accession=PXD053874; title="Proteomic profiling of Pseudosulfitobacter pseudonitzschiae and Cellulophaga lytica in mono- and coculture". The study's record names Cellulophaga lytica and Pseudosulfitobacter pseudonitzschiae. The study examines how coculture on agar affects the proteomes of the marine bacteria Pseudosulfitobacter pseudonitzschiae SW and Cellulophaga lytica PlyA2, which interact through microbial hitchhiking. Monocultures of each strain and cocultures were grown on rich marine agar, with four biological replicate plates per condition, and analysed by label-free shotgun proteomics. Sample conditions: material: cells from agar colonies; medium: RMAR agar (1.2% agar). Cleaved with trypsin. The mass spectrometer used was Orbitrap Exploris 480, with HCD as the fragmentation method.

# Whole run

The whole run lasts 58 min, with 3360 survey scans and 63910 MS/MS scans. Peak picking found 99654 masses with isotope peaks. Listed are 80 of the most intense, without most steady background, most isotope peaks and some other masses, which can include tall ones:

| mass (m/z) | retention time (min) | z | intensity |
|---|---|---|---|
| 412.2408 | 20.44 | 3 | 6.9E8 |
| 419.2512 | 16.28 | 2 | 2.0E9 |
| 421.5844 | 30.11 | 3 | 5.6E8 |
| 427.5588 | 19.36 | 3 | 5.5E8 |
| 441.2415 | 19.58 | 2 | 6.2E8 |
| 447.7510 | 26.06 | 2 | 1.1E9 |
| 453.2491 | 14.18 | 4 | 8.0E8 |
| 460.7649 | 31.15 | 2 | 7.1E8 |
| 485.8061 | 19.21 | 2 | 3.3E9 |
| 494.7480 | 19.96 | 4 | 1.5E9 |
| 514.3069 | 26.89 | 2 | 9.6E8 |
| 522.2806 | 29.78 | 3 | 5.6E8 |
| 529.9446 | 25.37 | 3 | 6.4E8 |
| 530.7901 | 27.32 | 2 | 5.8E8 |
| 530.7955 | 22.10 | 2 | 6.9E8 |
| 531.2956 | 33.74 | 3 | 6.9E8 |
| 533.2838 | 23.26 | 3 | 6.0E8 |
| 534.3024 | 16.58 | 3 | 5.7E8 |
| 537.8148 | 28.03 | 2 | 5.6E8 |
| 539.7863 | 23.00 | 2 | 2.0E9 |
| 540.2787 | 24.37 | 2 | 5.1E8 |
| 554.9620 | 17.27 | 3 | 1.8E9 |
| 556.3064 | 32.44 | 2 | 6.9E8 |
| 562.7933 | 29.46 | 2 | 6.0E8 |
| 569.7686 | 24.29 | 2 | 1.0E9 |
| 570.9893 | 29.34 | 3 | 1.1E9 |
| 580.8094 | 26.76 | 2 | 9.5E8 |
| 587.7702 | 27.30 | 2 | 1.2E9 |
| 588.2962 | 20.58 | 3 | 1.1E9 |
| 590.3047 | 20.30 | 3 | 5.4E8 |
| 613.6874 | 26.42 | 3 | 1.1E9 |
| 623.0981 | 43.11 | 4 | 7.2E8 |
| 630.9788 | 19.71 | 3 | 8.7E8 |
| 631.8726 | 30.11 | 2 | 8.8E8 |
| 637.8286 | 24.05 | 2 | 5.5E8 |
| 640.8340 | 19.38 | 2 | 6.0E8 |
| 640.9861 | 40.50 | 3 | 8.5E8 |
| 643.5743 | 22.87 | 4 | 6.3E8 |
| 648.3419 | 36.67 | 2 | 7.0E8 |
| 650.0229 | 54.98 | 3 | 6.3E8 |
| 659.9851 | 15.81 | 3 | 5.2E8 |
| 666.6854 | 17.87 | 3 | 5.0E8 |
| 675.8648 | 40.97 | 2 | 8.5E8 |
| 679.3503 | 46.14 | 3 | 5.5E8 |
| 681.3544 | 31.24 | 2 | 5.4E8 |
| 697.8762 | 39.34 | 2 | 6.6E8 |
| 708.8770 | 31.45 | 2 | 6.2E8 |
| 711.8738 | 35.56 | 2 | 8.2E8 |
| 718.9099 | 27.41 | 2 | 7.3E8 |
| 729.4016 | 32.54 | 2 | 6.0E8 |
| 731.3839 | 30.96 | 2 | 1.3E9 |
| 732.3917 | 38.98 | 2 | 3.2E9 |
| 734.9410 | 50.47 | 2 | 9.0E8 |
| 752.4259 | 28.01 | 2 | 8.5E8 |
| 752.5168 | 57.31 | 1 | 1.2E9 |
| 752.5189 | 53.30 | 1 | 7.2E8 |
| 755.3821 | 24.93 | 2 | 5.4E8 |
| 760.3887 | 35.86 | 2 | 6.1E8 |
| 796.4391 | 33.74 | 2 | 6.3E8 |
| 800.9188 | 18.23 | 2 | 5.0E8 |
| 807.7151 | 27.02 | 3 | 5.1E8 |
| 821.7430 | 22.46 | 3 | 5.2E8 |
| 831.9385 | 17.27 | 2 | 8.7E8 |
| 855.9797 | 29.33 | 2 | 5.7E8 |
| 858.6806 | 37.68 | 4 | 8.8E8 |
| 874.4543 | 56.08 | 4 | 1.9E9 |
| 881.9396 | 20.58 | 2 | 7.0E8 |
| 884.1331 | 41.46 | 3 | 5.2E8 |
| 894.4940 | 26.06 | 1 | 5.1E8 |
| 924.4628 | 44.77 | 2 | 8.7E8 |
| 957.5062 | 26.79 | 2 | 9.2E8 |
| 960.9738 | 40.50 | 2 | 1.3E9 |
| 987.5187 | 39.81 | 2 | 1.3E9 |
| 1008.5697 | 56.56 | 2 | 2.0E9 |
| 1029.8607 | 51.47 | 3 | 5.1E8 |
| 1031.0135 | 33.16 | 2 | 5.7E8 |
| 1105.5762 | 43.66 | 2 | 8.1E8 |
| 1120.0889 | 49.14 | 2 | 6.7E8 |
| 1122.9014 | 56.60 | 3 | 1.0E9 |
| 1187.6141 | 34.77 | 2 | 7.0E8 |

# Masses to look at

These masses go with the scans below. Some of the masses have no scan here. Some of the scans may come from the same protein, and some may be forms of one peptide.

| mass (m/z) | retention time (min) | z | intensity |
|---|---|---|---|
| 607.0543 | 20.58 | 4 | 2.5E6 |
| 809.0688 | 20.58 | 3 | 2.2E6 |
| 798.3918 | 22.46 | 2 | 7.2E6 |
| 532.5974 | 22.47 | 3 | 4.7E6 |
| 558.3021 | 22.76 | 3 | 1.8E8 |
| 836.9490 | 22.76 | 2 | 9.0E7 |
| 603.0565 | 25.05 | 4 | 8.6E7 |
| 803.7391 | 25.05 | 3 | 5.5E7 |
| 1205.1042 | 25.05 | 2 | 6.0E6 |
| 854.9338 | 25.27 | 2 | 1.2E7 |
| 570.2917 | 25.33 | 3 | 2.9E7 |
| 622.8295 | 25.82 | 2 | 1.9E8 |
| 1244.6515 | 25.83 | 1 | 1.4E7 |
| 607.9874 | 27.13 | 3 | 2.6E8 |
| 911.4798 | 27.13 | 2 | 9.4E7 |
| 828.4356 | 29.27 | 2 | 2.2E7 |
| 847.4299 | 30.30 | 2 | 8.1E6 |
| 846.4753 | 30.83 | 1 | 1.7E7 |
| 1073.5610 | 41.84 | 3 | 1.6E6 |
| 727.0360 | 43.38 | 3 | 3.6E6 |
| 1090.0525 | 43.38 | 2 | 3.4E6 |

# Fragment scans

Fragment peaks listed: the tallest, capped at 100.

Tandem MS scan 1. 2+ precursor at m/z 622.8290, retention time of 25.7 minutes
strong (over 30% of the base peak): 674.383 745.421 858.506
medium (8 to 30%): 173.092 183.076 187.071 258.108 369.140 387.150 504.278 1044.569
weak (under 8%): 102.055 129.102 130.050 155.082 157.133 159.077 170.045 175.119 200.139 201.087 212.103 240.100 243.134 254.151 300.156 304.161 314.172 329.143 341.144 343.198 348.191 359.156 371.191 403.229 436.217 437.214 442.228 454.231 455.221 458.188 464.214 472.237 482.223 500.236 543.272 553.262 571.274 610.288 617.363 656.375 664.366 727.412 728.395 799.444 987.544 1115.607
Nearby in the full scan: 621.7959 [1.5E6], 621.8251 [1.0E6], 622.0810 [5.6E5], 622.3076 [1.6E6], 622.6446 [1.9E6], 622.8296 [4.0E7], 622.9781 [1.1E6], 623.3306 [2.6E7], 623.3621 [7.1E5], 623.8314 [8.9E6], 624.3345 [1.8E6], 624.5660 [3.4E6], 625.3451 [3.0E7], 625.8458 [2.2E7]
Best candidate: EAGEIAGLTVER, 99%
From: Chaperone protein DnaK (dnaK, F0RAD4)
Ion assignments:
102.06  a(1)
159.08  internal-GE-CO
173.09  a(2)
175.12  y(1)
183.08  b(2)-H2O
187.07  internal-GE
201.09  b(2)
240.10  b(3)-H2O
243.13  internal-EI
258.11  b(3)
300.16  internal-GEI
304.16  y(2)
314.17  internal-EIA
343.20  internal-AGLT
359.16  a(4)
369.14  b(4)-H2O
371.19  internal-AGEI
387.15  b(4)
403.23  y(3)
472.24  a(5)
482.22  b(5)-H2O
500.24  b(5)
504.28  y(4)
553.26  b(6)-H2O
571.27  b(6)
610.29  b(7)-H2O
617.36  y(5)
656.38  y(6)-H2O
674.38  y(6)
727.41  y(7)-H2O
728.40  y(7)-NH3
745.42  y(7)
858.51  y(8)
987.54  y(9)
1044.57  y(10)
1115.61  y(11)

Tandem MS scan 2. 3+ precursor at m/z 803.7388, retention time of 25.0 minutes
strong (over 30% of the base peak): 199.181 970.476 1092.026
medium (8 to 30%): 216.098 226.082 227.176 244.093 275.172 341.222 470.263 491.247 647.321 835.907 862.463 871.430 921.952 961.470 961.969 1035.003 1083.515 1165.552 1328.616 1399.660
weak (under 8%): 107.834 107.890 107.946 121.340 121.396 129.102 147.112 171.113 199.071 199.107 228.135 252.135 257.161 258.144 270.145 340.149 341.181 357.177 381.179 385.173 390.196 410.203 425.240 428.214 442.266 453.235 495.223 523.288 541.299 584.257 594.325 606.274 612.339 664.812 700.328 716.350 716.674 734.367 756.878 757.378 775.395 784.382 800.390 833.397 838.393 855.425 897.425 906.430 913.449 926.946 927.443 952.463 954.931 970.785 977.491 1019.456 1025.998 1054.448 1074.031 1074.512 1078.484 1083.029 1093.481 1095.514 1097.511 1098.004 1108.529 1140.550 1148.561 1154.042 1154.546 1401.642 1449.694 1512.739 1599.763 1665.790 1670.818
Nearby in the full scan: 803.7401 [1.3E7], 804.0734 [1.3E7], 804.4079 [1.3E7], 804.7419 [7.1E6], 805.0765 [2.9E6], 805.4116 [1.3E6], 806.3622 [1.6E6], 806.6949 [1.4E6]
Best candidate: IINEPTAASLAYGMDKKDTDQK, 99%
From: Chaperone protein DnaK (dnaK, F0RAD4)
Ion assignments:
129.10  y(1)-H2O
147.11  y(1)
171.11  internal-PT-CO
199.11  internal-PT
199.18  a(2)
216.10  internal-NE-CO
226.08  internal-NE-H2O
227.18  b(2)
228.14  internal-IN
244.09  internal-NE
252.14  internal-PTA-H2O
257.16  y(2)-H2O
258.14  y(2)-NH3
270.15  internal-PTA
275.17  y(2)
341.18  internal-PTAA
341.22  b(3)
357.18  internal-INE
390.20  y(3)
428.21  internal-PTAAS
442.27  a(4)
453.24  b(4)-NH3
470.26  b(4)
491.25  y(4)
541.30  internal-PTAASL
606.27  y(5)
664.81  y(11)++
700.33  y(12)++
716.35  y(6)-H2O
734.37  y(6)
756.88  y(13)++
757.38  y(13)++ isotope
800.39  y(14)++
835.91  y(15)++
862.46  y(7)
871.43  y(16)++
913.45  y(17)-NH3++
921.95  y(17)++
961.47  y(18)-H2O++
961.97  y(18)-NH3++
970.48  y(18)++
977.49  y(8)
1026.00  y(19)-H2O++
1035.00  y(19)++
1083.03  y(20)-H2O++
1083.52  y(20)-NH3++
1092.03  y(20)++
1108.53  y(9)
1148.56  y(21)++
1165.55  y(10)
1328.62  y(11)
1399.66  y(12)
1512.74  y(13)
1599.76  y(14)
1670.82  y(15)

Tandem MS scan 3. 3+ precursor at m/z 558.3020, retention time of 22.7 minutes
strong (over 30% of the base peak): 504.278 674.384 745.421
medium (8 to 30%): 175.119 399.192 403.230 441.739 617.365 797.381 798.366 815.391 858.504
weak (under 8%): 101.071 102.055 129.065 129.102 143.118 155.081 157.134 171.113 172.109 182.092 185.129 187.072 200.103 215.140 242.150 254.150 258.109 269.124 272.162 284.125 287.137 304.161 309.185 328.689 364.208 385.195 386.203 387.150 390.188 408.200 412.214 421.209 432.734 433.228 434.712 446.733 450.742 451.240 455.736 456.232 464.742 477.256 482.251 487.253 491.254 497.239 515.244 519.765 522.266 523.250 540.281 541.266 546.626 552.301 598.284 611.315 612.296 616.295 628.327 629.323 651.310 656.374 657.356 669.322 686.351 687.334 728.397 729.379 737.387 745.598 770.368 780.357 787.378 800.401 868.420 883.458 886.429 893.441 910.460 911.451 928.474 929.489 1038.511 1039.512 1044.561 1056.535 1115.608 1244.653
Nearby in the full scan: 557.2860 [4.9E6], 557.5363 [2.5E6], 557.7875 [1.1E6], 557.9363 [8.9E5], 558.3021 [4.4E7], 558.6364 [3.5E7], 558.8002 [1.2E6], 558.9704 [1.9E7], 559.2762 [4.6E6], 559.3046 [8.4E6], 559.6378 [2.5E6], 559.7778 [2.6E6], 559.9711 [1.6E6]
Compared with scan 1, the neutral mass is about 428.24 Da heavier. Shared peaks include scan 1's y(3), y(4), y(5), y(6), y(7), y(8), y(10) and y(11). Moved by the same mass: scan 1's b(2) to 629.32 (b(6) here), b(3) to 686.35 (b(7) here), b(4) to 815.39 (b(8) here), b(5) to 928.47 (b(9) here).
Best candidate: QATKEAGEIAGLTVER, 99%
From: Chaperone protein DnaK (dnaK, F0RAD4)
Ion assignments:
101.07  a(1)
102.06  imm(E)
129.07  internal-AG
143.12  internal-GL-CO
157.13  internal-IA-CO
171.11  internal-GL
172.11  a(2)
175.12  y(1)
182.09  b(2)-H2O
185.13  internal-IA
187.07  internal-GE
200.10  b(2)
215.14  internal-LT
242.15  internal-IAG
254.15  internal-GLT-H2O
258.11  internal-EAG
272.16  internal-GLT
284.13  b(3)-NH3
287.14  y(2)-NH3
304.16  y(2)
309.19  y(5)++
328.69  y(6)-H2O++
364.21  y(7)-H2O++
386.20  y(3)-NH3
387.15  internal-EAGE
399.19  b(8)-H2O++
403.23  y(3)
408.20  b(8)++
455.74  b(9)-H2O++
456.23  b(9)-NH3++
464.74  b(9)++
487.25  y(4)-NH3
491.25  b(10)-H2O++
504.28  y(4)
519.77  b(11)-H2O++
540.28  b(5)-H2O
541.27  b(5)-NH3
552.30  parent-H2O+++
611.32  b(6)-H2O
612.30  b(6)-NH3
617.37  y(5)
629.32  b(6)
656.37  y(6)-H2O
657.36  y(6)-NH3
669.32  b(7)-NH3
674.38  y(6)
686.35  b(7)
728.40  y(7)-NH3
745.42  y(7)
797.38  b(8)-H2O
798.37  b(8)-NH3
815.39  b(8)
858.50  y(8)
910.46  b(9)-H2O
911.45  b(9)-NH3
928.47  b(9)
1039.51  b(11)-NH3
1044.56  y(10)
1056.54  b(11)
1115.61  y(11)
1244.65  y(12)

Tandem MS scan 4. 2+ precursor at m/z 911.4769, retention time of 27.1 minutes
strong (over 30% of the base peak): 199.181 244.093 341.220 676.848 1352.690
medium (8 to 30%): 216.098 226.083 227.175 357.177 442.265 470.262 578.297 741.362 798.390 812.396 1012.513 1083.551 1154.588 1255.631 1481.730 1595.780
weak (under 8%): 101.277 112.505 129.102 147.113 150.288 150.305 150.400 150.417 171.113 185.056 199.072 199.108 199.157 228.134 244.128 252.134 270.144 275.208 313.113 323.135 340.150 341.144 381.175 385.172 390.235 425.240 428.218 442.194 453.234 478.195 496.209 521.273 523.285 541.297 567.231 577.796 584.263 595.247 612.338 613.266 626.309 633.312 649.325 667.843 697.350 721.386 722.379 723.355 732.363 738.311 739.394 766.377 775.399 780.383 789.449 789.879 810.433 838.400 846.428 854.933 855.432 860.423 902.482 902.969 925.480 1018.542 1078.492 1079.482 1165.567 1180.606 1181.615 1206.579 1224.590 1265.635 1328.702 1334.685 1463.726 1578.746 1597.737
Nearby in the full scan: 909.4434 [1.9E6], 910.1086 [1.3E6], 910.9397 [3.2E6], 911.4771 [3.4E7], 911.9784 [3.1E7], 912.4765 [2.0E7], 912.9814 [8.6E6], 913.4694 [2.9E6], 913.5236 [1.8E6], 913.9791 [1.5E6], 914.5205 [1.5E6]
Relative to scan 2, this peptide measures about 587.26 Da lighter. The peaks in common include that scan's b(2), b(3), b(4) and y(1). Shifted by that mass: that scan's y(7) to 275.21 (y(2) here), y(8) to 390.24 (y(3) here), y(9) to 521.27 (y(4) here), y(10) to 578.30 (y(5) here), y(11) to 741.36 (y(6) here).
Best candidate: IINEPTAASLAYGMDKK, 99%
From: Chaperone protein DnaK (dnaK, F0RAD4)
Ion assignments:
129.10  y(1)-H2O
147.11  y(1)
171.11  internal-PT-CO
199.11  internal-PT
199.18  a(2)
216.10  internal-NE-CO
226.08  internal-NE-H2O
227.18  b(2)
228.13  internal-IN
244.09  internal-NE
244.13  internal-DK
252.13  internal-PTA-H2O
270.14  internal-PTA
275.21  y(2)
323.14  internal-NEP-H2O
341.14  internal-NEP
341.22  b(3)
357.18  internal-INE
390.24  y(3)
442.19  internal-NEPT
442.27  a(4)
453.23  b(4)-NH3
470.26  b(4)
521.27  y(4)
541.30  internal-PTAASL
577.80  y(11)++
578.30  y(5)
667.84  y(13)-H2O++
676.85  y(13)++
721.39  b(7)-H2O
722.38  b(7)-NH3
723.36  y(6)-H2O
732.36  y(14)-H2O++
739.39  b(7)
741.36  y(6)
789.88  y(15)-NH3++
798.39  y(15)++
810.43  b(8)
812.40  y(7)
854.93  y(16)++
855.43  y(16)++ isotope
902.97  parent-NH3++
925.48  y(8)
1012.51  y(9)
1083.55  y(10)
1154.59  y(11)
1255.63  y(12)
1334.69  y(13)-H2O
1352.69  y(13)
1463.73  y(14)-H2O
1481.73  y(14)
1578.75  y(15)-NH3
1595.78  y(15)

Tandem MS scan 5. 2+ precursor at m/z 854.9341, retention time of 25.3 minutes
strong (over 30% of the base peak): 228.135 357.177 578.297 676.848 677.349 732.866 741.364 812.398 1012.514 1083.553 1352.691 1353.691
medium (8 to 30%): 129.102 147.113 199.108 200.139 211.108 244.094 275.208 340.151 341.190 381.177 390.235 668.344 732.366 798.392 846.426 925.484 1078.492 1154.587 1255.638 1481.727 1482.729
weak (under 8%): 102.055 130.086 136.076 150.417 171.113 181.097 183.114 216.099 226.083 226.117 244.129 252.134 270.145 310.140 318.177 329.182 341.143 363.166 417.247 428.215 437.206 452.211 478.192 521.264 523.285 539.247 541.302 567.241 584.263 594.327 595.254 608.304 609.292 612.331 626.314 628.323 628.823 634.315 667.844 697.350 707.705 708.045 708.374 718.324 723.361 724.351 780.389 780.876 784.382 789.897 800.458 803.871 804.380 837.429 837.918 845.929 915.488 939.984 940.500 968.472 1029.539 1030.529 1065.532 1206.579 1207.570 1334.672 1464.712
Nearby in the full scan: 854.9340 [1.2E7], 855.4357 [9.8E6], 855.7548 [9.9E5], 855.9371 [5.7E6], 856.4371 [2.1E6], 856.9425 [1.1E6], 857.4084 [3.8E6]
Against scan 4, the neutral mass is about 113.09 Da lighter. The peaks in common include that scan's y(9), y(10), y(11), y(12), y(13), y(13)++, y(14) and y(15)++. Moved by the same mass: scan 4's b(3) to 228.14 (b(2) here), b(4) to 357.18 (b(3) here), b(7) to 626.31 (b(6) here), b(8) to 697.35 (b(7) here).
Best candidate: INEPTAASLAYGMDKK, 99%
From: Chaperone protein DnaK (dnaK, F0RAD4)
Ion assignments:
102.06  imm(E)
129.10  y(1)-H2O
130.09  y(1)-NH3
136.08  imm(Y)
147.11  y(1)
171.11  internal-PT-CO
181.10  internal-PT-H2O
199.11  internal-PT
200.14  a(2)
211.11  b(2)-NH3
216.10  internal-NE-CO
226.08  internal-NE-H2O
228.14  b(2)
244.09  internal-NE
244.13  internal-DK
252.13  internal-PTA-H2O
270.15  internal-PTA
275.21  y(2)
329.18  a(3)
340.15  b(3)-NH3
357.18  b(3)
390.24  y(3)
428.22  internal-PTAAS
437.21  b(4)-NH3
541.30  internal-PTAASL
578.30  y(5)
608.30  b(6)-H2O
609.29  b(6)-NH3
626.31  b(6)
628.32  y(12)++
628.82  y(12)++ isotope
667.84  y(13)-H2O++
668.34  y(13)-H2O++ isotope
676.85  y(13)++
677.35  y(13)++ isotope
697.35  b(7)
732.37  y(14)-H2O++
732.87  y(14)-H2O++ isotope
741.36  y(6)
784.38  b(8)
798.39  y(15)++
812.40  y(7)
845.93  parent-H2O++
846.43  parent-NH3++
925.48  y(8)
1012.51  y(9)
1065.53  y(10)-H2O
1083.55  y(10)
1154.59  y(11)
1255.64  y(12)
1334.67  y(13)-H2O
1352.69  y(13)
1353.69  y(13) isotope
1464.71  y(14)-NH3
1481.73  y(14)
1482.73  y(14) isotope

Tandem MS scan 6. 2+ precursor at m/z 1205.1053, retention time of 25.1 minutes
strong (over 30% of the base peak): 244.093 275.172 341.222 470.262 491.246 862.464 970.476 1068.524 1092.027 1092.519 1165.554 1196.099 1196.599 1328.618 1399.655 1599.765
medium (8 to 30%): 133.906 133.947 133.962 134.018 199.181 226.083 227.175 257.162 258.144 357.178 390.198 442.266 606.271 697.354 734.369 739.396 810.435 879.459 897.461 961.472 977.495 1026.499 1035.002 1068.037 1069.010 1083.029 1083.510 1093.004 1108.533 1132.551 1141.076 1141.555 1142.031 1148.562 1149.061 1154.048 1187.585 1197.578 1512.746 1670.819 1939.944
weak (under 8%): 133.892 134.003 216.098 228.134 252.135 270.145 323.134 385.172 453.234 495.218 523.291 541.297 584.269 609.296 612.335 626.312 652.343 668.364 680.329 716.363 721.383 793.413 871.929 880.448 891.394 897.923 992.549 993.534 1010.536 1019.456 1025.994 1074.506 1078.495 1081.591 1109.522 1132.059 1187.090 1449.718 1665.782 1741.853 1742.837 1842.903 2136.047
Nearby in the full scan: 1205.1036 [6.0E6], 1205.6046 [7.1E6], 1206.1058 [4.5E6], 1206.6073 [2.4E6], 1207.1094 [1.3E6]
Same neutral mass as scan 2, in a different charge state and at about the same time. Shared peaks include that scan's y(12), y(13), y(14), y(15), y(18)++, y(19)++, y(20)++ and y(21)++.
Best candidate: IINEPTAASLAYGMDKKDTDQK, 99%
From: Chaperone protein DnaK (dnaK, F0RAD4)
Ion assignments:
199.18  a(2)
216.10  internal-NE-CO
226.08  internal-NE-H2O
227.18  b(2)
228.13  internal-IN
244.09  internal-NE
252.14  internal-PTA-H2O
257.16  y(2)-H2O
258.14  y(2)-NH3
270.15  internal-PTA
275.17  y(2)
341.22  b(3)
357.18  internal-INE
390.20  y(3)
442.27  a(4)
453.23  b(4)-NH3
470.26  b(4)
491.25  y(4)
541.30  internal-PTAASL
606.27  y(5)
668.36  b(6)
716.36  y(6)-H2O
721.38  b(7)-H2O
734.37  y(6)
739.40  b(7)
793.41  b(8)-NH3
810.44  b(8)
862.46  y(7)
879.46  b(9)-H2O
880.45  b(9)-NH3
897.46  b(9)
961.47  y(18)-H2O++
970.48  y(18)++
977.50  y(8)
992.55  b(10)-H2O
993.53  b(10)-NH3
1025.99  y(19)-H2O++
1026.50  y(19)-NH3++
1035.00  y(19)++
1068.04  b(20)++
1081.59  b(11)
1083.03  y(20)-H2O++
1083.51  y(20)-NH3++
1092.03  y(20)++
1092.52  y(20)++ isotope
1108.53  y(9)
1132.06  b(21)++
1148.56  y(21)++
1149.06  y(21)++ isotope
1165.55  y(10)
1196.10  parent-H2O++
1196.60  parent-NH3++
1328.62  y(11)
1399.66  y(12)
1512.75  y(13)
1599.77  y(14)
1670.82  y(15)
1741.85  y(16)
1842.90  y(17)
1939.94  y(18)

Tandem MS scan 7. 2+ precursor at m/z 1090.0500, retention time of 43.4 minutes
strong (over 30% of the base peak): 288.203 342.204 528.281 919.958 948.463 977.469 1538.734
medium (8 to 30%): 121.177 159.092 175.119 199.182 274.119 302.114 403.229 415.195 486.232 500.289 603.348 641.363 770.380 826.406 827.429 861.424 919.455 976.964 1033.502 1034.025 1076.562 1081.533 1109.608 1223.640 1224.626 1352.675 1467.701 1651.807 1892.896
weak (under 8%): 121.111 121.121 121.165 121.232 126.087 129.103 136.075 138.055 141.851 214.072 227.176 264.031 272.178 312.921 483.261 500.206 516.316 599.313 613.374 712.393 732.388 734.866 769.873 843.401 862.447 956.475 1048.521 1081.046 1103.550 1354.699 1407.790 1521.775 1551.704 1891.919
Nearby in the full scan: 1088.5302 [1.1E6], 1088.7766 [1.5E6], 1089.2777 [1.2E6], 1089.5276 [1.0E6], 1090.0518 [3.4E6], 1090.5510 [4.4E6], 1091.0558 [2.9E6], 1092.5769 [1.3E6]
Best candidate: IIDWLADEFKSEESIDLR, 99%
From: Chaperone protein DnaK (dnaK, F0RAD4)
Ion assignments:
159.09  imm(W)
175.12  y(1)
199.18  a(2)
227.18  b(2)
274.12  internal-DW-CO
288.20  y(2)
302.11  internal-DW
342.20  b(3)
403.23  y(3)
415.20  internal-IDW
486.23  internal-DWLA
500.29  a(4)
516.32  y(4)
528.28  b(4)
603.35  y(5)
613.37  a(5)
641.36  b(5)
712.39  b(6)
732.39  y(6)
769.87  y(13)++
770.38  y(13)++ isotope
826.41  y(14)++
827.43  b(7)
861.42  y(7)
919.46  y(15)++
919.96  y(15)++ isotope
948.46  y(8)
956.48  b(8)
976.96  y(16)++
977.47  y(16)++ isotope
1033.50  y(17)++
1076.56  y(9)
1081.05  parent-H2O++
1081.53  parent-NH3++
1103.55  b(9)
1223.64  y(10)
1352.68  y(11)
1467.70  y(12)
1538.73  y(13)
1651.81  y(14)
1891.92  b(16)

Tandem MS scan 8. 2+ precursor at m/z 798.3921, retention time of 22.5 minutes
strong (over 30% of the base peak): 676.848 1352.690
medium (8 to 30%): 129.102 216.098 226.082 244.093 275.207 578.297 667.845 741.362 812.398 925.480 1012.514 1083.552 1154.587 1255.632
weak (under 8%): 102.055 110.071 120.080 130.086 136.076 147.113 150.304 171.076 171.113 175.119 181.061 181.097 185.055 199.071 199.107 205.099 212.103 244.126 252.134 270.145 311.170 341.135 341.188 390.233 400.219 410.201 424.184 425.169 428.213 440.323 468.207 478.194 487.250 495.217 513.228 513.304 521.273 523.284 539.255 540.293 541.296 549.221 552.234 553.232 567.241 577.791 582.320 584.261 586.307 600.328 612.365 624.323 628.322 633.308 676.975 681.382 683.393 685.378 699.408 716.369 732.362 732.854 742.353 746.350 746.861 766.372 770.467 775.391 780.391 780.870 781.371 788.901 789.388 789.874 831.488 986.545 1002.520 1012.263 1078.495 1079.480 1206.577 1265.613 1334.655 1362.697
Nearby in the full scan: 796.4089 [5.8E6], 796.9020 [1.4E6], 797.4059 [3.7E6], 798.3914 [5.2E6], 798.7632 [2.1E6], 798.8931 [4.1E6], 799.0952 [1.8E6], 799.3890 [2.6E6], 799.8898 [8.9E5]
Relative to scan 5, this peptide measures about 113.08 Da lighter. Recurring here: scan 5's y(8), y(9), y(10), y(11), y(12), y(12)++, y(13) and y(13)++. Moved by the same mass: that scan's b(3) to 244.09 (b(2) here), b(6) to 513.23 (b(5) here), b(7) to 584.26 (b(6) here).
Best candidate: NEPTAASLAYGMDKK, 99%
From: Chaperone protein DnaK (dnaK, F0RAD4)
Ion assignments:
102.06  imm(E)
129.10  y(1)-H2O
130.09  y(1)-NH3
136.08  imm(Y)
147.11  y(1)
171.11  internal-PT-CO
181.10  internal-PT-H2O
199.11  internal-PT
216.10  a(2)
226.08  b(2)-H2O
244.09  b(2)
252.13  internal-PTA-H2O
270.15  internal-PTA
275.21  y(2)
390.23  y(3)
424.18  b(4)-H2O
425.17  b(4)-NH3
428.21  internal-PTAAS
495.22  b(5)-H2O
513.23  b(5)
521.27  y(4)
541.30  internal-PTAASL
567.24  b(6)-NH3
577.79  y(11)++
578.30  y(5)
584.26  b(6)
628.32  y(12)++
667.85  y(13)-H2O++
676.85  y(13)++
732.36  y(14)-H2O++
732.85  y(14)-NH3++
741.36  y(6)
766.37  b(8)-H2O
789.39  parent-H2O++
789.87  parent-NH3++
812.40  y(7)
925.48  y(8)
1012.51  y(9)
1083.55  y(10)
1154.59  y(11)
1255.63  y(12)
1352.69  y(13)

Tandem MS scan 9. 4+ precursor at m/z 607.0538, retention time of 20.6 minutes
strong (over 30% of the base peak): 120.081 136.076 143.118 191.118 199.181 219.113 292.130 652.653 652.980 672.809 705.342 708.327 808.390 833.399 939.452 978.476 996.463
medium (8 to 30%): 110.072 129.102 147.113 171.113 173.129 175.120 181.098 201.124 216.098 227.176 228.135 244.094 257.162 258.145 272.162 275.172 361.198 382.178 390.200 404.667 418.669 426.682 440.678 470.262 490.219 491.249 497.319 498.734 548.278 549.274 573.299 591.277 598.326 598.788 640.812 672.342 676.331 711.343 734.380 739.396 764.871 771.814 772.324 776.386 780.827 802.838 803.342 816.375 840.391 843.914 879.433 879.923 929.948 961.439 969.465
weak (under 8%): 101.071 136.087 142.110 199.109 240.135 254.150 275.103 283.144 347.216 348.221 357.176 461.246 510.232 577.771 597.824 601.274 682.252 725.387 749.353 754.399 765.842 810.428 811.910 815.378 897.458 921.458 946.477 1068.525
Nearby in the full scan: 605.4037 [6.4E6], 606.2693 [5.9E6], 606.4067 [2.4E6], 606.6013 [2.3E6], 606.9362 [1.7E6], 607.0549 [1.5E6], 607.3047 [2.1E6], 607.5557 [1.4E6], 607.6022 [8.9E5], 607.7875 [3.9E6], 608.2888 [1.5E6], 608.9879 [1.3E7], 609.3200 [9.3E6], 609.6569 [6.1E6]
Against scan 6, this peptide measures about 15.99 Da heavier. The peaks in common include scan 6's b(2), b(4), b(7), b(8), y(2), y(3) and y(4). Shifted by that mass, divided by the ion's charge: that scan's y(18)++ to 978.48.
Best candidate: IINEPTAASLAYGM(+15.99)DKKDTDQK, 99%
From: Chaperone protein DnaK (dnaK, F0RAD4)
Ion assignments:
101.07  imm(Q)
129.10  y(1)-H2O
136.08  imm(Y)
147.11  y(1)
199.18  a(2)
227.18  b(2)
254.15  internal-ASL-H2O
257.16  y(2)-H2O
258.15  y(2)-NH3
272.16  internal-ASL
275.17  y(2)
292.13  internal-AYG
357.18  internal-INE
390.20  y(3)
470.26  b(4)
491.25  y(4)
591.28  y(10)++
640.81  y(11)-CH4SO++
652.65  y(18)+++
672.81  y(11)++
676.33  y(12)-CH4SO++
708.33  y(12)++
739.40  b(7)
764.87  y(13)++
776.39  y(14)-CH4SO++
808.39  y(14)++
810.43  b(8)
811.91  y(15)-CH4SO++
843.91  y(15)++
879.43  y(16)++
929.95  y(17)++
946.48  y(18)-CH4SO++
969.47  y(18)-H2O++
978.48  y(18)++

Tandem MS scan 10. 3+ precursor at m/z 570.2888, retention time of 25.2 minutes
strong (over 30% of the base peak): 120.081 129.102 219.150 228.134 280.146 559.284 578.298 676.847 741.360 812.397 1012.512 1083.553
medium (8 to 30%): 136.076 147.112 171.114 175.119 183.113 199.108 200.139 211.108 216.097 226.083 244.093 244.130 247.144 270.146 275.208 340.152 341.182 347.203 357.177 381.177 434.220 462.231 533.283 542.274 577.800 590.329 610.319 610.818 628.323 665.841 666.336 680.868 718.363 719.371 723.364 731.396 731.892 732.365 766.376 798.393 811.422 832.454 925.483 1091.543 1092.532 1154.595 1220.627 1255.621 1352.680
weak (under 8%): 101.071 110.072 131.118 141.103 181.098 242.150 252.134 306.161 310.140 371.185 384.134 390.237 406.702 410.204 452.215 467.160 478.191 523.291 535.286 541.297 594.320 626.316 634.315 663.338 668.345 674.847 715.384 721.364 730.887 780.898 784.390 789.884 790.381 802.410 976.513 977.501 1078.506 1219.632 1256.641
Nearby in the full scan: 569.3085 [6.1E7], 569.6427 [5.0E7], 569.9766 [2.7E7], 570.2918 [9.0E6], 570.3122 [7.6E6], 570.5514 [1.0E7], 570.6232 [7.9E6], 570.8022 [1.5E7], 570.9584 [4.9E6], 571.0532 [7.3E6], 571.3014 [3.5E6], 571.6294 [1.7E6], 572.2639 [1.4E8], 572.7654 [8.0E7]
The same neutral mass as scan 5, in a different charge state and at about the same time. Shared peaks include scan 5's y(9), y(10), y(11), y(12), y(12)++, y(13), y(13)++ and y(15)++.
Best candidate: INEPTAASLAYGMDKK, 90%
From: Chaperone protein DnaK (dnaK, F0RAD4)
Ion assignments:
129.10  y(1)-H2O
136.08  imm(Y)
147.11  y(1)
171.11  internal-PT-CO
181.10  internal-PT-H2O
199.11  internal-PT
200.14  a(2)
211.11  b(2)-NH3
216.10  internal-NE-CO
226.08  internal-NE-H2O
228.13  b(2)
244.09  internal-NE
244.13  internal-DK
252.13  y(4)-H2O++
270.15  internal-PTA
275.21  y(2)
340.15  b(3)-NH3
341.18  internal-PTAA
357.18  b(3)
371.19  y(6)++
390.24  y(3)
406.70  y(7)++
467.16  internal-YGMD
533.28  y(10)-H2O++
541.30  internal-PTAASL
542.27  y(10)++
577.80  y(11)++
578.30  y(5)
626.32  b(6)
628.32  y(12)++
668.35  y(13)-NH3++
676.85  y(13)++
732.37  y(14)-H2O++
741.36  y(6)
766.38  b(8)-H2O
784.39  b(8)
789.88  y(15)-NH3++
790.38  y(15)-NH3++ isotope
798.39  y(15)++
812.40  y(7)
925.48  y(8)
1012.51  y(9)
1083.55  y(10)
1154.60  y(11)
1255.62  y(12)
1352.68  y(13)

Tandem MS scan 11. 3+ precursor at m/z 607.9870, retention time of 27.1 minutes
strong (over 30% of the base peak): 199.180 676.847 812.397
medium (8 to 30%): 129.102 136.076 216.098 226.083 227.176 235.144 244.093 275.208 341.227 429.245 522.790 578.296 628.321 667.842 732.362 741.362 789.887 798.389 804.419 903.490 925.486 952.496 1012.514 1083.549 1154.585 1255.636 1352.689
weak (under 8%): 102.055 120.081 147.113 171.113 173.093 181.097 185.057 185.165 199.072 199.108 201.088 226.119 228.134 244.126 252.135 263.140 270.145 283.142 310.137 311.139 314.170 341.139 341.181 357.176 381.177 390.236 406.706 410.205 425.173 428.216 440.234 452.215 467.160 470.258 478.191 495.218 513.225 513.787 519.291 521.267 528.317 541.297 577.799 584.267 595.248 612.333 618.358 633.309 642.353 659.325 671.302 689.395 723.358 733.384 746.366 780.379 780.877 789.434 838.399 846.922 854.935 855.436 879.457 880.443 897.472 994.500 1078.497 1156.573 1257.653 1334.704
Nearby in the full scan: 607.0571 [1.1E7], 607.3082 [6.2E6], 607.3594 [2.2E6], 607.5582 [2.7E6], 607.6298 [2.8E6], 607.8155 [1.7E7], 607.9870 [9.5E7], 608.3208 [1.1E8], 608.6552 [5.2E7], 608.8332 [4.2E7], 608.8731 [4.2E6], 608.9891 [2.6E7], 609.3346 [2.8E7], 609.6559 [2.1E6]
Same neutral mass as scan 4, in a different charge state and at about the same time. Recurring here: that scan's y(10), y(11), y(11)++, y(12), y(13), y(13)++, y(15)++ and y(16)++.
Best candidate: IINEPTAASLAYGMDKK, 99%
From: Chaperone protein DnaK (dnaK, F0RAD4)
Ion assignments:
102.06  imm(E)
129.10  y(1)-H2O
136.08  imm(Y)
147.11  y(1)
171.11  internal-PT-CO
173.09  internal-TA
181.10  internal-PT-H2O
199.11  internal-PT
199.18  a(2)
216.10  internal-NE-CO
226.08  internal-NE-H2O
227.18  b(2)
228.13  internal-IN
244.09  internal-NE
252.14  y(4)-H2O++
270.15  internal-PTA
275.21  y(2)
341.18  internal-PTAA
357.18  internal-INE
390.24  y(3)
406.71  y(7)++
428.22  internal-PTAAS
467.16  internal-YGMD
470.26  b(4)
541.30  internal-PTAASL
577.80  y(11)++
578.30  y(5)
628.32  y(12)++
667.84  y(13)-H2O++
676.85  y(13)++
723.36  y(6)-H2O
732.36  y(14)-H2O++
741.36  y(6)
789.89  y(15)-NH3++
798.39  y(15)++
812.40  y(7)
854.94  y(16)++
855.44  y(16)++ isotope
879.46  b(9)-H2O
880.44  b(9)-NH3
897.47  b(9)
925.49  y(8)
994.50  y(9)-H2O
1012.51  y(9)
1083.55  y(10)
1154.59  y(11)
1255.64  y(12)
1352.69  y(13)

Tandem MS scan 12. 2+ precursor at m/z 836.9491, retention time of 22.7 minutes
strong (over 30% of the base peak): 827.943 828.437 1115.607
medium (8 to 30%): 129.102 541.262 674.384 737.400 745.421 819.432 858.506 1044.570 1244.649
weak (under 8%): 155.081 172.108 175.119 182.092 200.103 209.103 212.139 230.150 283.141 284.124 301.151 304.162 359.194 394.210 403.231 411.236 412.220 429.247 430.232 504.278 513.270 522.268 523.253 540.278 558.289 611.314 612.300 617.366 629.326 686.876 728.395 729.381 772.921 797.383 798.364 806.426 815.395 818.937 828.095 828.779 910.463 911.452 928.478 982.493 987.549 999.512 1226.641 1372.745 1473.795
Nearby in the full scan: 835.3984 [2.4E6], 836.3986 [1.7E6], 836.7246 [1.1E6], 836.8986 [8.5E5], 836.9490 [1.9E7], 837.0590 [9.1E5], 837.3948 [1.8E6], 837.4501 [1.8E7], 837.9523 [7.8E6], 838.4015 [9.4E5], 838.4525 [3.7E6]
The same neutral mass as scan 3, in a different charge state and at about the same time. Shared peaks include scan 3's y(4), y(5), y(6), y(7), y(8), y(10), y(11) and y(12).
Best candidate: QATKEAGEIAGLTVER, 99%
From: Chaperone protein DnaK (dnaK, F0RAD4)
Ion assignments:
172.11  a(2)
175.12  y(1)
182.09  b(2)-H2O
200.10  b(2)
212.14  internal-TK-H2O
230.15  internal-TK
283.14  b(3)-H2O
284.12  b(3)-NH3
301.15  b(3)
304.16  y(2)
359.19  internal-TKE
403.23  y(3)
411.24  b(4)-H2O
412.22  b(4)-NH3
429.25  b(4)
430.23  internal-ATKE
504.28  y(4)
540.28  b(5)-H2O
541.26  b(5)-NH3
558.29  b(5)
611.31  b(6)-H2O
612.30  b(6)-NH3
617.37  y(5)
629.33  b(6)
674.38  y(6)
686.88  y(13)++
728.40  y(7)-NH3
737.40  y(14)++
745.42  y(7)
772.92  y(15)++
797.38  b(8)-H2O
798.36  b(8)-NH3
815.40  b(8)
827.94  parent-H2O++
828.44  parent-NH3++
858.51  y(8)
910.46  b(9)-H2O
911.45  b(9)-NH3
928.48  b(9)
982.49  b(10)-NH3
987.55  y(9)
999.51  b(10)
1044.57  y(10)
1115.61  y(11)
1226.64  y(12)-H2O
1244.65  y(12)
1372.75  y(13)
1473.80  y(14)

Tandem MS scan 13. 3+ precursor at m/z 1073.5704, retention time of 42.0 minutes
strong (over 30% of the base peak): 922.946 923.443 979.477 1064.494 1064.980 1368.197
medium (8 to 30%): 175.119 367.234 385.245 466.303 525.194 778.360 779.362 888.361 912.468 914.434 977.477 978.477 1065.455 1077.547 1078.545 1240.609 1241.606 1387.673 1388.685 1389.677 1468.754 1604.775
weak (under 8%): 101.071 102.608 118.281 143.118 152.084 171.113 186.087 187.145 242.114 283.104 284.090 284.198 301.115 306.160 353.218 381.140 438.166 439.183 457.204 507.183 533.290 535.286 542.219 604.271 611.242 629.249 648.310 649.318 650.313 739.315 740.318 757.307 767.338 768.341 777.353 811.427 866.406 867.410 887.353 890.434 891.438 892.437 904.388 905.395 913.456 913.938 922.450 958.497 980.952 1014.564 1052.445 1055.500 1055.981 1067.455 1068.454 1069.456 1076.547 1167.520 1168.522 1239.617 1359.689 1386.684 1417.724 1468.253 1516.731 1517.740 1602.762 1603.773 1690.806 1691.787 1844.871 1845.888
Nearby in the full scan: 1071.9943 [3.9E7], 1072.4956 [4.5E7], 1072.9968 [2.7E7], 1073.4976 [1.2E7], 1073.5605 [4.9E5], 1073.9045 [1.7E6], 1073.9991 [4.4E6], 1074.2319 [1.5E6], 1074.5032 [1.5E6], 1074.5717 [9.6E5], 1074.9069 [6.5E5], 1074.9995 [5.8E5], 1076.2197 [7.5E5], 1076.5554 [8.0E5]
Best candidate: AVITVPAYFNDAQRQATKEAGEIAGLTVER, 60%; or another sequence or form, 40%
From: Chaperone protein DnaK (dnaK, F0RAD4), if the peptide is right
Ion assignments:
101.07  imm(Q)
143.12  a(2)
171.11  b(2)
175.12  y(1)
284.20  b(3)
367.23  b(4)-H2O
385.25  b(4)
466.30  b(5)-H2O
1359.69  y(25)-NH3++
1368.20  y(25)++
1417.72  y(26)++
1468.25  y(27)++
1468.75  y(27)++ isotope

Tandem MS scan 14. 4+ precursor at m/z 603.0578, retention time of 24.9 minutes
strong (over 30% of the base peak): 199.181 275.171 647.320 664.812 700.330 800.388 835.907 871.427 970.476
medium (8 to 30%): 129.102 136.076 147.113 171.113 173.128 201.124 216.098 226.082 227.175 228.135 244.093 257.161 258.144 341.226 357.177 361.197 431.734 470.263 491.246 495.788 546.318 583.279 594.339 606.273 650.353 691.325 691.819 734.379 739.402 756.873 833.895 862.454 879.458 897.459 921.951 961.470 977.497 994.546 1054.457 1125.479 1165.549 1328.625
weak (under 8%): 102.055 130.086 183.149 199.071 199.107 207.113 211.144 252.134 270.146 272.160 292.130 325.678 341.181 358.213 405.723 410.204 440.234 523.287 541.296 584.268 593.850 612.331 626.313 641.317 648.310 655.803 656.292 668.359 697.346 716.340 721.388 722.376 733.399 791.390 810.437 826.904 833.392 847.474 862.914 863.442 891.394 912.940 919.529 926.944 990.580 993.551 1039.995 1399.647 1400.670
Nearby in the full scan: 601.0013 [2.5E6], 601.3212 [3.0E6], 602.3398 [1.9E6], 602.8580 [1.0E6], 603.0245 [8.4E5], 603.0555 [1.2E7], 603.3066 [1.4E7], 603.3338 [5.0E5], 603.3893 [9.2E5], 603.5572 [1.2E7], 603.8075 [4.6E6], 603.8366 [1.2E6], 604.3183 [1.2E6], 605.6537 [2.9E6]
Same neutral mass as scan 6, in a different charge state and at about the same time. The peaks in common include that scan's y(2), y(4), y(5), y(8), y(10), y(11), y(12) and y(18)++.
Best candidate: IINEPTAASLAYGMDKKDTDQK, 99%
From: Chaperone protein DnaK (dnaK, F0RAD4)
Ion assignments:
102.06  imm(E)
129.10  y(1)-H2O
130.09  y(1)-NH3
136.08  imm(Y)
147.11  y(1)
171.11  internal-PT-CO
173.13  internal-SL-CO
199.11  internal-PT
199.18  a(2)
201.12  internal-SL
216.10  internal-NE-CO
226.08  internal-NE-H2O
227.18  b(2)
228.14  internal-IN
244.09  internal-NE
252.13  internal-PTA-H2O
257.16  y(2)-H2O
258.14  y(2)-NH3
270.15  internal-PTA
272.16  internal-ASL
275.17  y(2)
292.13  internal-AYG
341.18  internal-PTAA
357.18  internal-INE
431.73  y(7)++
470.26  b(4)
491.25  y(4)
541.30  internal-PTAASL
583.28  y(10)++
606.27  y(5)
647.32  y(18)+++
650.35  b(6)-H2O
655.80  y(11)-H2O++
656.29  y(11)-NH3++
664.81  y(11)++
668.36  b(6)
691.33  y(12)-H2O++
691.82  y(12)-NH3++
700.33  y(12)++
721.39  b(7)-H2O
722.38  b(7)-NH3
739.40  b(7)
756.87  y(13)++
791.39  y(14)-H2O++
800.39  y(14)++
810.44  b(8)
826.90  y(15)-H2O++
835.91  y(15)++
862.91  y(16)-NH3++
871.43  y(16)++
879.46  b(9)-H2O
912.94  y(17)-H2O++
921.95  y(17)++
961.47  y(18)-H2O++
970.48  y(18)++
977.50  y(8)
1165.55  y(10)
1328.63  y(11)
1399.65  y(12)

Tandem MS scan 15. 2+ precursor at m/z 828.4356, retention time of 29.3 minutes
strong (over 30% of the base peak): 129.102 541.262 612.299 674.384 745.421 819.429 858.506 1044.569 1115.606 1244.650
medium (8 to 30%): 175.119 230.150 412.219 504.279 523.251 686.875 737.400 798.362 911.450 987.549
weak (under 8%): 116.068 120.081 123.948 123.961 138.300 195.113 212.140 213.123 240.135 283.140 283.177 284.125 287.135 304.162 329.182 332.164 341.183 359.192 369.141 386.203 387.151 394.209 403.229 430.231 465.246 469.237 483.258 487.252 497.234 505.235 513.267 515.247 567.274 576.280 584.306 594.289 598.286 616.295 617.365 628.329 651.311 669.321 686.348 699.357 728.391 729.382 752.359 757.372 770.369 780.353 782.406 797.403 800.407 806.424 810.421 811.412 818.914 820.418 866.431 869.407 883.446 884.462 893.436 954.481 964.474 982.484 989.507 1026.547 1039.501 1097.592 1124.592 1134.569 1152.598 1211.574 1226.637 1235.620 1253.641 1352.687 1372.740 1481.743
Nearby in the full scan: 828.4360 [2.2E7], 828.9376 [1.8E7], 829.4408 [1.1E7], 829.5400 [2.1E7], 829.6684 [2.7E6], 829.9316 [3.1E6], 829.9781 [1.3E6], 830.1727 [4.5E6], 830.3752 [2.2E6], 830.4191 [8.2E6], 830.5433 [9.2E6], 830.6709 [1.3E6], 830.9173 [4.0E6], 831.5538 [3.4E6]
Compared with scan 12, this peptide measures about 17.03 Da lighter. Shared peaks include scan 12's y(8), y(9), y(10), y(11), y(12), y(13), y(13)++ and y(14)++. Moved by the same mass: that scan's b(3) to 284.13, b(4) to 412.22, b(5) to 541.26, b(6) to 612.30, b(8) to 798.36.
Best candidate: (-17.03)-QATKEAGEIAGLTVER, 99%
From: Chaperone protein DnaK (dnaK, F0RAD4)
Ion assignments:
175.12  y(1)
212.14  internal-TK-H2O
230.15  internal-TK
284.13  b(3)
287.14  y(2)-NH3
304.16  y(2)
329.18  internal-KEA
341.18  internal-TKE-H2O
359.19  internal-TKE
386.20  y(3)-NH3
387.15  internal-EAGE
394.21  b(4)-H2O
403.23  y(3)
412.22  b(4)
430.23  internal-ATKE
487.25  y(4)-NH3
504.28  y(4)
513.27  a(5)
523.25  b(5)-H2O
541.26  b(5)
584.31  a(6)
594.29  b(6)-H2O
612.30  b(6)
617.37  y(5)
651.31  b(7)-H2O
669.32  b(7)
674.38  y(6)
686.88  y(13)++
728.39  y(7)-NH3
737.40  y(14)++
745.42  y(7)
770.37  a(8)
780.35  b(8)-H2O
798.36  b(8)
819.43  parent-H2O++
858.51  y(8)
893.44  b(9)-H2O
911.45  b(9)
964.47  b(10)-H2O
982.48  b(10)
987.55  y(9)
1039.50  b(11)
1044.57  y(10)
1097.59  y(11)-H2O
1115.61  y(11)
1124.59  a(12)
1152.60  b(12)
1226.64  y(12)-H2O
1235.62  b(13)-H2O
1244.65  y(12)
1253.64  b(13)
1372.74  y(13)
1481.74  b(15)

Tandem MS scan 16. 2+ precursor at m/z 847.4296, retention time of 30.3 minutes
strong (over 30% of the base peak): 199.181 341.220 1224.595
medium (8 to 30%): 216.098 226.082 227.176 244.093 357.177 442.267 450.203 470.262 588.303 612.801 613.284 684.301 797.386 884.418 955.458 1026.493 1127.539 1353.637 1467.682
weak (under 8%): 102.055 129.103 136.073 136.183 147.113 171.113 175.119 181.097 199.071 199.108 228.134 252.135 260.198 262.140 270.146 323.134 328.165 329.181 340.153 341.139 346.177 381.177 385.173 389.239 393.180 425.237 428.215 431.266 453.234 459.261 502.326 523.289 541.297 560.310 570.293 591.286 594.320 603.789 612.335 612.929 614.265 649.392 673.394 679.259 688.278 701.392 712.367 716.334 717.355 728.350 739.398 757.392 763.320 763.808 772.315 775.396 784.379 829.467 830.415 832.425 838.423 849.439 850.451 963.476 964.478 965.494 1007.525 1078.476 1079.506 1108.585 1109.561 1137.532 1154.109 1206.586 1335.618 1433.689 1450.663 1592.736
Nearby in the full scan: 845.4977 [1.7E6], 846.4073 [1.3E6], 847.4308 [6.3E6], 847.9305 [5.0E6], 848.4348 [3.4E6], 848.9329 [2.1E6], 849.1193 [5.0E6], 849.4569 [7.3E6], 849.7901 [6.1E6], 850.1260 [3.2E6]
Relative to scan 11, this peptide measures about 128.09 Da lighter. Recurring here: scan 11's b(2), b(4) and y(1). Moved by the same mass: scan 11's y(3) to 262.14 (y(2) here), y(5) to 450.20 (y(4) here), y(7) to 684.30 (y(6) here), y(8) to 797.39 (y(7) here), y(9) to 884.42 (y(8) here).
Best candidate: IINEPTAASLAYGMDK, 99%
From: Chaperone protein DnaK (dnaK, F0RAD4)
Ion assignments:
102.06  imm(E)
129.10  y(1)-H2O
147.11  y(1)
171.11  internal-PT-CO
181.10  internal-PT-H2O
199.11  internal-PT
199.18  a(2)
216.10  internal-NE-CO
226.08  internal-NE-H2O
227.18  b(2)
228.13  internal-IN
244.09  internal-NE
252.14  internal-PTA-H2O
262.14  y(2)
270.15  internal-PTA
341.22  b(3)
357.18  internal-INE
393.18  y(3)
428.22  internal-PTAAS
442.27  a(4)
450.20  y(4)
453.23  b(4)-NH3
470.26  b(4)
541.30  internal-PTAASL
612.80  y(12)++
684.30  y(6)
739.40  b(7)
797.39  y(7)
838.42  parent-H2O++
884.42  y(8)
955.46  y(9)
1026.49  y(10)
1127.54  y(11)
1206.59  y(12)-H2O
1224.60  y(12)
1335.62  y(13)-H2O
1353.64  y(13)
1450.66  y(14)-NH3
1467.68  y(14)

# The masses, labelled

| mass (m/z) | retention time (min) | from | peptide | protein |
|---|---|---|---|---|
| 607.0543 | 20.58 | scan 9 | IINEPTAASLAYGM(+15.99)DKKDTDQK | dnaK |
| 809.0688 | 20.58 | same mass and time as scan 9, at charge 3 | IINEPTAASLAYGM(+15.99)DKKDTDQK | dnaK |
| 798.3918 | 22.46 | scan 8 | NEPTAASLAYGMDKK | dnaK |
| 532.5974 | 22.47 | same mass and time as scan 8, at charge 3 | NEPTAASLAYGMDKK | dnaK |
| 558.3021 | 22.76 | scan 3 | QATKEAGEIAGLTVER | dnaK |
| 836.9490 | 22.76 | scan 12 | QATKEAGEIAGLTVER | dnaK |
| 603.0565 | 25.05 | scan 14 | IINEPTAASLAYGMDKKDTDQK | dnaK |
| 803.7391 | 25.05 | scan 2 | IINEPTAASLAYGMDKKDTDQK | dnaK |
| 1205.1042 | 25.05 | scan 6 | IINEPTAASLAYGMDKKDTDQK | dnaK |
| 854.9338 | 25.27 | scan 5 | INEPTAASLAYGMDKK | dnaK |
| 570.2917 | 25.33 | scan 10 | INEPTAASLAYGMDKK | dnaK |
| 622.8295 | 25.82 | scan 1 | EAGEIAGLTVER | dnaK |
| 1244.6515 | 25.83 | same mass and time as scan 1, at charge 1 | EAGEIAGLTVER | dnaK |
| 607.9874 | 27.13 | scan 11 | IINEPTAASLAYGMDKK | dnaK |
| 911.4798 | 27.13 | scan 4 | IINEPTAASLAYGMDKK | dnaK |
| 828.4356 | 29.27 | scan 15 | (-17.03)-QATKEAGEIAGLTVER | dnaK |
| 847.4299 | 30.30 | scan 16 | IINEPTAASLAYGMDK | dnaK |
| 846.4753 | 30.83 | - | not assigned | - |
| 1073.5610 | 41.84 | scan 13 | AVITVPAYFNDAQRQATKEAGEIAGLTVER (uncertain) | dnaK, if the peptide is right |
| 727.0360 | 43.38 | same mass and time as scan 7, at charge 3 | IIDWLADEFKSEESIDLR | dnaK |
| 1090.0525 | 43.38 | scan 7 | IIDWLADEFKSEESIDLR | dnaK |

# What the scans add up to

- Scans 1, 2, 3, 4, 5, 6, 7, 8, 9, 10, 11, 12, 14, 15 and 16: 8 peptides of Chaperone protein DnaK (dnaK, F0RAD4). These scans cover residues 150-187 and 230-247 of its 634 residues. Scan 13 may belong here too.